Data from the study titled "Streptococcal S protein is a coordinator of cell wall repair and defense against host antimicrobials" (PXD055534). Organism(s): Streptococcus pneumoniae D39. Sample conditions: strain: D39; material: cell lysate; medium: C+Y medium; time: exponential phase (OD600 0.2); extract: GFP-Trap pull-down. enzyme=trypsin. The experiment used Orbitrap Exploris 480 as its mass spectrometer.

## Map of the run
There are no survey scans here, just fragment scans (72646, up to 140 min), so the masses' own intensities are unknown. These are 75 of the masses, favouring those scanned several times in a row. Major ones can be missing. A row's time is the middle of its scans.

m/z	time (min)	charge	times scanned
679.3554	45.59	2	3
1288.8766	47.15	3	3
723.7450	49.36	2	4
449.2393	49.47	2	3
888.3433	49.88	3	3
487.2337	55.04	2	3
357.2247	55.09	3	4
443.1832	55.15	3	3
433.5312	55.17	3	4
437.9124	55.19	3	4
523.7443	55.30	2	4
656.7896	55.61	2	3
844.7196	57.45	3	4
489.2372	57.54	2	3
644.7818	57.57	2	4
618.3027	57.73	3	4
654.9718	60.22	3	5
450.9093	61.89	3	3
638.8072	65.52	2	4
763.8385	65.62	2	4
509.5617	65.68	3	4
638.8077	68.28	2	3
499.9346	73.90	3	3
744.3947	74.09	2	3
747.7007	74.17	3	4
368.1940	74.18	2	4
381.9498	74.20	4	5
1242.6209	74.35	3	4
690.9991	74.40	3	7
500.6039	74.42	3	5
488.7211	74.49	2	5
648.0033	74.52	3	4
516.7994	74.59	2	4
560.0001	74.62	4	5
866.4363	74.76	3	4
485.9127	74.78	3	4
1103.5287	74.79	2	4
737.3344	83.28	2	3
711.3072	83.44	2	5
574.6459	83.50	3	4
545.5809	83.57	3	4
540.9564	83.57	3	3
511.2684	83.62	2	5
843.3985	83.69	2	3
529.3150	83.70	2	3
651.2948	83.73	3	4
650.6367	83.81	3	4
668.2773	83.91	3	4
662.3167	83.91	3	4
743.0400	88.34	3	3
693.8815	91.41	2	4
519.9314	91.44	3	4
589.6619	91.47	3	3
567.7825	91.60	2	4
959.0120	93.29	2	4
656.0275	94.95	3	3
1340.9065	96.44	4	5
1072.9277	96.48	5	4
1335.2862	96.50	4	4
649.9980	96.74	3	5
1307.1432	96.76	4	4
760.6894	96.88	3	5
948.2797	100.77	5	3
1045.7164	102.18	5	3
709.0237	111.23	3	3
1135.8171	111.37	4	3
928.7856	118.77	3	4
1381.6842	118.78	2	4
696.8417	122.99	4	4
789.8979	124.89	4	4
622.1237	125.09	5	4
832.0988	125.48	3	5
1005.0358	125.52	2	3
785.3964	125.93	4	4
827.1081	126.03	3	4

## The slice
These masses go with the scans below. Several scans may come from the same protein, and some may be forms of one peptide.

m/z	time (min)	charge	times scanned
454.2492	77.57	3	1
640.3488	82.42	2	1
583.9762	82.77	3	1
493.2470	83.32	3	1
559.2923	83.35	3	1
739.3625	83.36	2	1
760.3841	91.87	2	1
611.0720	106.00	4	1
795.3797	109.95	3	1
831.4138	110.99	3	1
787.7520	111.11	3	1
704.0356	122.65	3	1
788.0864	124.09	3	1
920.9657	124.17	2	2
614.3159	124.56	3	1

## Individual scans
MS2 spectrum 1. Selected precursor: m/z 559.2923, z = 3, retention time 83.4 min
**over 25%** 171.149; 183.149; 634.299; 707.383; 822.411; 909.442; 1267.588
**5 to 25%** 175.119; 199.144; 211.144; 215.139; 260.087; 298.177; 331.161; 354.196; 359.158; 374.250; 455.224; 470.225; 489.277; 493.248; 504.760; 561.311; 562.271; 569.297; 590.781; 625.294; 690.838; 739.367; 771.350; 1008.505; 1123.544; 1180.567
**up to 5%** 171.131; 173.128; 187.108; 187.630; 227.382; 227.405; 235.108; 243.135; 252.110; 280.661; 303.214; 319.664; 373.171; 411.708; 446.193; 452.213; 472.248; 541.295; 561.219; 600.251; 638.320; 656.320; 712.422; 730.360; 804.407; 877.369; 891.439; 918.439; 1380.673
Fragment annotation: 175.119 (y1 +R), 303.214 (y2 +K), 374.250 (y3 +A), 187.630 (y3^2+), 489.277 (y4 +D), 280.661 (y5^2+ +A), 707.383 (y6 +F), 354.196 (y6^2+), 822.411 (y7 +D), 411.708 (y7^2+), 909.442 (y8 +S), 455.224 (y8^2+), 1008.505 (y9 +V), 504.760 (y9^2+), 1123.544 (y10 +D), 562.271 (y10^2+), 1180.567 (y11 +G), 590.781 (y11^2+), 1267.588 (y12 +S), 634.299 (y12^2+), 1380.673 (y13 +I), 690.838 (y13^2+), 739.367 (y14^2+ +P), 493.248 (y14^3+), 199.144 (b2 +VV), 472.248 (y4-NH3), 804.407 (y7-H2O), 891.439 (y8-H2O), 625.294 (y12-H2O^2+), 730.360 (y14-H2O^2+), 171.149 (a2), 183.149 (int(PI-CO)), 187.108 (int(VS)), 211.144 (int(PI)), 260.087 (int(SGD)), 298.177 (int(PIS)), 359.158 (int(SGDV)), 373.171 (int(ISGD)), 470.225 (int(PISGD))
Candidate peptides:
1. VVPISGDVSDFADAKR - very high, 99%
From: 3-oxoacyl-[acyl-carrier-protein] reductase (fabG, A0A0H2ZMC0)

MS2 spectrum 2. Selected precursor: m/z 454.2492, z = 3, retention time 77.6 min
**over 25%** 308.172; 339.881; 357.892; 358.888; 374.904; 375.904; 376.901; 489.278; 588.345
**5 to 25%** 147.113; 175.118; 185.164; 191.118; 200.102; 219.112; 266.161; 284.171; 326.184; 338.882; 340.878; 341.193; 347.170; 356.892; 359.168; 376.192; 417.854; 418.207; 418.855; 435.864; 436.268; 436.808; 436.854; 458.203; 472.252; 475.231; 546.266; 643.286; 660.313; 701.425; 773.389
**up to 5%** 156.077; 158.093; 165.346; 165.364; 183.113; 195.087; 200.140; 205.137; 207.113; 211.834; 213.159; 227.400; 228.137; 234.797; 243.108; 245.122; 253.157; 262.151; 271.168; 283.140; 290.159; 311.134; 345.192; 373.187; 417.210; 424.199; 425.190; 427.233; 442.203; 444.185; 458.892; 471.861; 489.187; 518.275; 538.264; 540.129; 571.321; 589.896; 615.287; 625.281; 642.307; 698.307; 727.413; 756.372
Fragment annotation: 175.118 (y1 +R), 262.151 (y2 +S), 376.192 (y3 +N), 489.278 (y4 +L), 588.345 (y5 +V), 701.425 (y6 +I), 219.112 (b2 +FA), 347.170 (b3 +Q), 418.207 (b4 +A), 475.231 (b5 +G), 546.266 (b6 +A), 660.313 (b7 +N), 773.389 (b8 +I), 158.093 (y1-NH3), 245.122 (y2-NH3), 359.168 (y3-NH3), 472.252 (y4-NH3), 571.321 (y5-NH3), 458.203 (b5-NH3), 642.307 (b7-H2O), 643.286 (b7-NH3), 756.372 (b8-NH3), 191.118 (a2), 200.102 (int(AGA)), 243.108 (int(GAN))
Candidate peptides:
1. FAQAGANIVLNSR - very high, 99%
From: 3-oxoacyl-[acyl-carrier-protein] reductase (fabG, A0A0H2ZMC0)

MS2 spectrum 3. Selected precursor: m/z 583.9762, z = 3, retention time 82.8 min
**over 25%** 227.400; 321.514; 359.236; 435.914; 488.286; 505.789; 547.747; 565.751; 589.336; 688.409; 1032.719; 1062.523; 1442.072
Fragment annotation: 359.236 (y3 +AIR), 488.286 (y4 +E), 589.336 (y5 +T), 688.409 (y6 +V), 1062.523 (b9)
Candidate peptides:
1. YSIRGENLEVTEAIR - high, 90%
From: Ribosome hibernation promoting factor (yfiA, A0A0H2ZQJ5)

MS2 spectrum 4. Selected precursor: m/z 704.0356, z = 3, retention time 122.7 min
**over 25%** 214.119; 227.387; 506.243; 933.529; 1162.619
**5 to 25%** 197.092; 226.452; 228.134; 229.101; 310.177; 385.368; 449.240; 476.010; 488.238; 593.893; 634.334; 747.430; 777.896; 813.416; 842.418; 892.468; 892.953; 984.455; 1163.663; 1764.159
Fragment annotation: 506.243 (y4), 634.334 (y5 +K), 747.430 (y6 +L), 933.529 (y8 +SV), 1162.619 (y10 +TQ), 777.896 (y13^2+ +FNM), 813.416 (y14^2+ +A), 214.119 (b2 +VN), 488.238 (y4-H2O), 197.092 (b2-NH3), 310.177 (b3-NH3), 228.134 (int(NL)), 229.101 (int(PM))
Candidate peptides:
1. VNLTGAFNMTQSVLKPMMK - high, 90%
From: 3-oxoacyl-[acyl-carrier-protein] reductase (fabG, A0A0H2ZMC0)

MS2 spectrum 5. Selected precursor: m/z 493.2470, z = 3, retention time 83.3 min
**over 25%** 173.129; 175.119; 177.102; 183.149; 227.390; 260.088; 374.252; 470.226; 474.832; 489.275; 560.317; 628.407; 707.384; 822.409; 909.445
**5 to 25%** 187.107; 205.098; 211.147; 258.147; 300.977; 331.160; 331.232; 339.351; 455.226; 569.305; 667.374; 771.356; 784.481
Relative to scan 1, this peptide measures about 198.14 Da lighter. The peaks in common include scan 1's y1, y3, y4, y6, y7, y8 and y8^2+.
Fragment annotation: 175.119 (y1 +R), 374.252 (y3 +AK), 489.275 (y4 +D), 560.317 (y5 +A), 707.384 (y6 +F), 822.409 (y7 +D), 909.445 (y8 +S), 455.226 (y8^2+), 211.147 (b2 +PI), 470.226 (b5 +SGD), 771.356 (b8 +VSD), 183.149 (a2), 187.107 (int(VS)), 258.147 (int(ISG)), 260.088 (int(SGD))
Candidate peptides:
1. PISGDVSDFADAKR - very high, 99%
From: 3-oxoacyl-[acyl-carrier-protein] reductase (fabG, A0A0H2ZMC0)

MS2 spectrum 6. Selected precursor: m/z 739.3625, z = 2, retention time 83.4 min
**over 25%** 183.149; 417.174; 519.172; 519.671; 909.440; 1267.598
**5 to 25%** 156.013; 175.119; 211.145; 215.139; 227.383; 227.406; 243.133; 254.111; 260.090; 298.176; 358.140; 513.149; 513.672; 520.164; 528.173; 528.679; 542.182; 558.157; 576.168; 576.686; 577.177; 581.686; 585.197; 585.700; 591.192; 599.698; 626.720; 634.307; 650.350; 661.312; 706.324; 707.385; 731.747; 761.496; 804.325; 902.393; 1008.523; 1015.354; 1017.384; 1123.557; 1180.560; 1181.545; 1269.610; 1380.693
Same neutral mass as scan 5, at another charge and at about the same time. Recurring here: scan 5's b2, y1, y6 and y8.
Fragment annotation: 175.119 (y1 +R), 707.385 (y6), 909.440 (y8 +SD), 1008.523 (y9 +V), 1123.557 (y10 +D), 1180.560 (y11 +G), 1267.598 (y12 +S), 634.307 (y12^2+), 1380.693 (y13 +I), 211.145 (b2 +PI), 298.176 (b3 +S), 183.149 (a2), 260.090 (int(SGD))
Candidate peptides:
1. PISGDVSDFADAKR - high, 90%
From: 3-oxoacyl-[acyl-carrier-protein] reductase (fabG, A0A0H2ZMC0)

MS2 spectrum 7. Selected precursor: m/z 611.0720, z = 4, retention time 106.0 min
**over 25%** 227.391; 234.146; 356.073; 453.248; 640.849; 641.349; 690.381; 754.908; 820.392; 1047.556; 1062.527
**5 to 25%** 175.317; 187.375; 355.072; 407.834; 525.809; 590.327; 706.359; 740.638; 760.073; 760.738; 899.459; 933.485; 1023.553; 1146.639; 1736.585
Fragment annotation: 234.146 (y2 +SK), 525.809 (y9^2+), 590.327 (y10^2+ +E), 640.849 (y11^2+ +T), 690.381 (y12^2+ +V), 754.908 (y13^2+ +E), 641.349 (y17^3+), 760.073 (y20^3+ +SIR), 706.359 (b6), 820.392 (b7 +N), 933.485 (b8 +L), 1062.527 (b9 +E)
Candidate peptides:
1. YSIRGENLEVTEAIRDYVVSK - high, 90%
From: Ribosome hibernation promoting factor (yfiA, A0A0H2ZQJ5)

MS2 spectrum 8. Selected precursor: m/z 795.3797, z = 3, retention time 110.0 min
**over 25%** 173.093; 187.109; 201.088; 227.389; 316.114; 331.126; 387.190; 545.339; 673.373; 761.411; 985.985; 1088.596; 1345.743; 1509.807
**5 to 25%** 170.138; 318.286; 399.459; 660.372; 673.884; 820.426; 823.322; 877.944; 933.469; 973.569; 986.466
Fragment annotation: 545.339 (y4), 660.372 (y5 +D), 761.411 (y6 +T), 973.569 (y8 +LV), 1088.596 (y9 +D), 1345.743 (y12 +GSI), 673.373 (y12^2+), 820.426 (y14^2+ +MY), 877.944 (y15^2+ +D), 201.088 (b2 +AE), 316.114 (b3 +D), 933.469 (y16-NH3^2+), 173.093 (a2), 187.109 (int(VS)), 331.126 (int(SQD))
Candidate peptides:
1. AEDVSQDMYGSIDLVTDKIER - very high, 99%
From: Ribosome hibernation promoting factor (yfiA, A0A0H2ZQJ5)

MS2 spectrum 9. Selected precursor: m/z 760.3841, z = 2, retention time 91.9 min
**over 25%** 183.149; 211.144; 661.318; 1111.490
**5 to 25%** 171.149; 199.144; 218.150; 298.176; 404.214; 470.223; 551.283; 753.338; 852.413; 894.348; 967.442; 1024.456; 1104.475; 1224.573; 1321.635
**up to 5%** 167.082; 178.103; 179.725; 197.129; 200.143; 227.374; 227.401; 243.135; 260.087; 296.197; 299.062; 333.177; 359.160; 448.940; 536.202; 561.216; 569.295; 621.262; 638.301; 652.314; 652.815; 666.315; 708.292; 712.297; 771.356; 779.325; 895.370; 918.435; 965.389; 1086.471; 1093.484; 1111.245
Relative to scan 1, the neutral mass is about 156.10 Da lighter. Shared peaks include that scan's b2. Moved by the same mass: scan 1's y3 to 218.150 (y2 here), y4 to 333.177 (y3 here), y6 to 551.283 (y5 here), y7 to 666.315 (y6 here), y8 to 753.338 (y7 here).
Fragment annotation: 218.150 (y2 +AK), 333.177 (y3 +D), 404.214 (y4 +A), 551.283 (y5 +F), 666.315 (y6 +D), 753.338 (y7 +S), 852.413 (y8 +V), 967.442 (y9 +D), 1024.456 (y10 +G), 1111.490 (y11 +S), 1224.573 (y12 +I), 1321.635 (y13 +P), 661.318 (y13^2+), 199.144 (b2 +VV), 296.197 (b3 +P), 1093.484 (y11-H2O), 652.314 (y13-H2O^2+), 171.149 (a2), 183.149 (int(PI-CO)), 197.129 (int(VP)), 211.144 (int(PI)), 260.087 (int(SGD)), 298.176 (int(PIS)), 470.223 (int(PISGD)), 569.295 (int(PISGDV)), 652.815 (y13-H2O^2+ isotope)
Candidate peptides:
1. VVPISGDVSDFADAK - very high, 99%
From: 3-oxoacyl-[acyl-carrier-protein] reductase (fabG, A0A0H2ZMC0)

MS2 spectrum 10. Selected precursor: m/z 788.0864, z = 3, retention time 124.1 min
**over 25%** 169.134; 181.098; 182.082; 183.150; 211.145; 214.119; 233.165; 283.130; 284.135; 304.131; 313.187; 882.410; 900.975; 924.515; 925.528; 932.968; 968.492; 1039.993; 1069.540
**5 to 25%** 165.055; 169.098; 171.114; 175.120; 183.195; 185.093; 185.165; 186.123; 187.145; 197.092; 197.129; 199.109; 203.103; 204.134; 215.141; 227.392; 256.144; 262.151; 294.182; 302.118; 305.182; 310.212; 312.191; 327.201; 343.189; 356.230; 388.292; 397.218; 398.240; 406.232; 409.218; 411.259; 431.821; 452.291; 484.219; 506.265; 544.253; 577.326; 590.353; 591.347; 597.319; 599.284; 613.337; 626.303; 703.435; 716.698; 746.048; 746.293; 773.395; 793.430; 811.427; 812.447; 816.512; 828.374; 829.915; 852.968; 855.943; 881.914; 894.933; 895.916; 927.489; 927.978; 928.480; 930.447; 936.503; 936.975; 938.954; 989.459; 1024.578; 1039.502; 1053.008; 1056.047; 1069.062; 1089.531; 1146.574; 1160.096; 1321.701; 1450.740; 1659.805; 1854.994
Fragment annotation: 388.292 (y3 +KIK), 590.353 (y5 +SD), 703.435 (y6 +L), 816.512 (y7 +I), 1321.701 (y12), 1450.740 (y13 +E), 855.943 (y15^2+ +M(+15.99)I), 932.968 (y17^2+ +PG), 968.492 (y18^2+ +A), 214.119 (b2 +VN), 313.187 (b3 +V), 900.975 (y17-CH4SO^2+), 197.092 (b2-NH3), 186.123 (a2), 302.118 (int(PGM(+15.99))), 304.131 (int(MTA)), 327.201 (int(NVI)), 398.240 (int(NVIA))
Candidate peptides:
1. VNVIAPGM(+15.99)IESDMTAILSDKIK with an M+1 precursor - moderate, 80%
2. VNVIAP(+15.99)GMIESDMTAILSDKIK with an M+1 precursor - very low, 15%
From: 3-oxoacyl-[acyl-carrier-protein] reductase (fabG, A0A0H2ZMC0)

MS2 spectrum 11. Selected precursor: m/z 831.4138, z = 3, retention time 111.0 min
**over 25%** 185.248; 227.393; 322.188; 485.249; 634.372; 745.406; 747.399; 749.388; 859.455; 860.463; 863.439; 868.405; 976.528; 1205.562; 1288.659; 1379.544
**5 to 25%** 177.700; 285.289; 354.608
Fragment annotation: 634.372 (y5), 749.388 (y6 +D), 863.439 (y7 +N), 976.528 (y8 +L), 1288.659 (y11 +PSQ), 322.188 (b3 +AHI), 485.249 (b4 +Y), 745.406 (b6 +FI), 859.455 (b7 +N)
Candidate peptides:
1. AHIYFINSEEPSQLNDLQAFR - high, 90%
From: Bacterocin transport accessory protein (bta, A0A0H2ZQB3)

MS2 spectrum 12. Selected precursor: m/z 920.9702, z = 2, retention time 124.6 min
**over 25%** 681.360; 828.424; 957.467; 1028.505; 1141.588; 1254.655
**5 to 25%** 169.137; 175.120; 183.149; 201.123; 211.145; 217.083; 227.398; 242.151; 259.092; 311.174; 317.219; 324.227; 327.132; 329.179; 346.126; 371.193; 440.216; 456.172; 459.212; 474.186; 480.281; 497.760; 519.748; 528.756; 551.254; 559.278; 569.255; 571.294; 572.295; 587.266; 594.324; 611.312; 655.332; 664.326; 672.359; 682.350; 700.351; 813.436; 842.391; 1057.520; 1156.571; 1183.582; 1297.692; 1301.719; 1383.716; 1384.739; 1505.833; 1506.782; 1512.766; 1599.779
Fragment annotation: 317.219 (y3 +GIK), 480.281 (y4 +Y), 594.324 (y5 +N), 681.360 (y6 +S), 828.424 (y7 +F), 957.467 (y8 +E), 1028.505 (y9 +A), 1141.588 (y10 +L), 571.294 (y10^2+), 1383.716 (y12 +EL), 1512.766 (y13 +E), 1599.779 (y14 +S), 242.151 (b3 +GAI), 329.179 (b4 +S), 587.266 (b6 +EE), 700.351 (b7 +L), 813.436 (b8 +L), 664.326 (y6-NH3), 311.174 (b4-H2O), 440.216 (b5-H2O), 569.255 (b6-H2O), 672.359 (a7), 201.123 (int(IS)), 217.083 (int(SE)), 259.092 (int(EE)), 346.126 (int(SEE))
Candidate peptides:
1. GAISEELLAEFSNYGIK - very high, 99%
From: 3-oxoacyl-[acyl-carrier-protein] reductase (fabG, A0A0H2ZMC0)

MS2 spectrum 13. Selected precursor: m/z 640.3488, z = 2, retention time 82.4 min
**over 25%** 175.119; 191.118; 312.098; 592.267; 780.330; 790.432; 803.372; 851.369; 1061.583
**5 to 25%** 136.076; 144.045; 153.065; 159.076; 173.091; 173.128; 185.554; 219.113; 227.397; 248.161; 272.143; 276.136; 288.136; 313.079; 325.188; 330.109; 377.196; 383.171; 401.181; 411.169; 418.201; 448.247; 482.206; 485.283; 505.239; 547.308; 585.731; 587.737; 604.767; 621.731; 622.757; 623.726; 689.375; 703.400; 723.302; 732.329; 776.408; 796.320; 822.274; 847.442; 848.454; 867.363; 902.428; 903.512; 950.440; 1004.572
Fragment annotation: 248.161 (y2 +TK), 377.196 (y3 +E), 448.247 (y4 +A), 547.308 (y5 +V), 703.400 (y7 +GV), 790.432 (y8 +S), 903.512 (y9 +L), 1004.572 (y10 +T), 1061.583 (y11 +G), 219.113 (b2 +FA), 276.136 (b3 +G), 191.118 (a2)
Candidate peptides:
1. FAGTLSGVVAETK - very high, 99%
From: Bacterocin transport accessory protein (bta, A0A0H2ZQB3)

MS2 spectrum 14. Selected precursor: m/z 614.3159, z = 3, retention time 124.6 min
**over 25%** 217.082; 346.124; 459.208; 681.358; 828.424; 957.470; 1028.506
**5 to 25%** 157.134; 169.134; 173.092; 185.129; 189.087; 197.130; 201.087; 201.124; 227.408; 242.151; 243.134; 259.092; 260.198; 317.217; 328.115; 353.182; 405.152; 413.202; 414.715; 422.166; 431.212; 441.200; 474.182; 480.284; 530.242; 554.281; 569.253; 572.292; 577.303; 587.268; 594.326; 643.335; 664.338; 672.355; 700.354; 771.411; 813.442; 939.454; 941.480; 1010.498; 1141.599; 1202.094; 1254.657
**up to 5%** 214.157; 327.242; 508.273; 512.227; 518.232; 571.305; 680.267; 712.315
Same neutral mass as scan 12, in a different charge state and at about the same time. The peaks in common include scan 12's y4, y5, y6, y7, y8, y9, y10 and y10^2+.
Fragment annotation: 260.198 (y2 +IK), 317.217 (y3 +G), 480.284 (y4 +Y), 594.326 (y5 +N), 681.358 (y6 +S), 828.424 (y7 +F), 414.715 (y7^2+), 957.470 (y8 +E), 1028.506 (y9 +A), 1141.599 (y10 +L), 571.305 (y10^2+), 1254.657 (y11 +L), 242.151 (b3 +GAI), 587.268 (b6 +SEE), 700.354 (b7 +L), 813.442 (b8 +L), 577.303 (y5-NH3), 664.338 (y6-NH3), 939.454 (y8-H2O), 1010.498 (y9-H2O), 569.253 (b6-H2O), 214.157 (a3), 672.355 (a7), 157.134 (int(AI-CO)), 173.092 (int(AE-CO)), 185.129 (int(AI)), 189.087 (int(SE-CO)), 201.087 (int(AE)), 201.124 (int(IS)), 217.082 (int(SE)), 243.134 (int(EL)), 259.092 (int(EE)), 328.115 (int(SEE-H2O)), 346.124 (int(SEE)), 422.166 (int(SNYG)), 459.208 (int(ISEE))
Candidate peptides:
1. GAISEELLAEFSNYGIK - very high, 99%
From: 3-oxoacyl-[acyl-carrier-protein] reductase (fabG, A0A0H2ZMC0)

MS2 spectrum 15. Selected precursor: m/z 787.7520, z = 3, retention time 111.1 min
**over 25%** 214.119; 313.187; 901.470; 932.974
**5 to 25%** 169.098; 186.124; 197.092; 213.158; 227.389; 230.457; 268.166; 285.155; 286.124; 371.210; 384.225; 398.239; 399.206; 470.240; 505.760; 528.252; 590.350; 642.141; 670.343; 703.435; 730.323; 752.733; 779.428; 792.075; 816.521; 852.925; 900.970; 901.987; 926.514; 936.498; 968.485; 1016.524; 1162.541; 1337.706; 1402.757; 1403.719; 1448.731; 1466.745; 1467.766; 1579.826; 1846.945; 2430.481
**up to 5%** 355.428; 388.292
Fragment annotation: 388.292 (y3 +KIK), 590.350 (y5 +SD), 703.435 (y6 +L), 816.521 (y7 +I), 1337.706 (y12), 1466.745 (y13 +E), 1579.826 (y14 +I), 932.974 (y17^2+ +PGM), 968.485 (y18^2+ +A), 214.119 (b2 +VN), 313.187 (b3 +V), 1448.731 (y13-H2O), 1846.945 (y17-H2O), 900.970 (y17-CH4SO^2+), 936.498 (y18-CH4SO^2+), 1016.524 (y19-NH3^2+), 197.092 (b2-NH3), 186.124 (a2), 169.098 (int(AP)), 213.158 (int(VI)), 286.124 (int(PGM)), 398.239 (int(NVIA)), 399.206 (int(PGMI)), 528.252 (int(PGMIE)), 901.470 (y17-CH4SO^2+ isotope)
Candidate peptides:
1. VNVIAPGMIESDM(+15.99)TAILSDKIK - very high, 99%
From: 3-oxoacyl-[acyl-carrier-protein] reductase (fabG, A0A0H2ZMC0)

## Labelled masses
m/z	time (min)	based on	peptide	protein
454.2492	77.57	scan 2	FAQAGANIVLNSR	fabG
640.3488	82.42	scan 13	FAGTLSGVVAETK	bta
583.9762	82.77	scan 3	YSIRGENLEVTEAIR	yfiA
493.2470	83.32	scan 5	PISGDVSDFADAKR	fabG
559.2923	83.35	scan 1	VVPISGDVSDFADAKR	fabG
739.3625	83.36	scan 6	PISGDVSDFADAKR	fabG
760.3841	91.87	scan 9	VVPISGDVSDFADAK	fabG
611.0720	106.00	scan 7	YSIRGENLEVTEAIRDYVVSK	yfiA
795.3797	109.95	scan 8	AEDVSQDMYGSIDLVTDKIER	yfiA
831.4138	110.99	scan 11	AHIYFINSEEPSQLNDLQAFR	bta
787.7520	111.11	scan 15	VNVIAPGMIESDM(+15.99)TAILSDKIK	fabG
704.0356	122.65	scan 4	VNLTGAFNMTQSVLKPMMK	fabG
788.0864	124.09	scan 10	VNVIAPGM(+15.99)IESDMTAILSDKIK with an M+1 precursor (site uncertain)	fabG
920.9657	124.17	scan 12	GAISEELLAEFSNYGIK	fabG
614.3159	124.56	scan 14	GAISEELLAEFSNYGIK	fabG

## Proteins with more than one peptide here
- Scans 1, 2, 4, 5, 6, 9, 10, 12, 14 and 15: 7 peptides of 3-oxoacyl-[acyl-carrier-protein] reductase (fabG, A0A0H2ZMC0). These scans cover residues 25-70, 111-129 and 178-199 of its 243 residues.
- Scans 3, 7 and 8: 3 peptides of Ribosome hibernation promoting factor (yfiA, A0A0H2ZQJ5). These scans cover residues 4-24 and 67-87 of its 182 residues.
- Scans 11 and 13: 2 peptides of Bacterocin transport accessory protein (bta, A0A0H2ZQB3). These scans cover residues 44-77 of its 115 residues.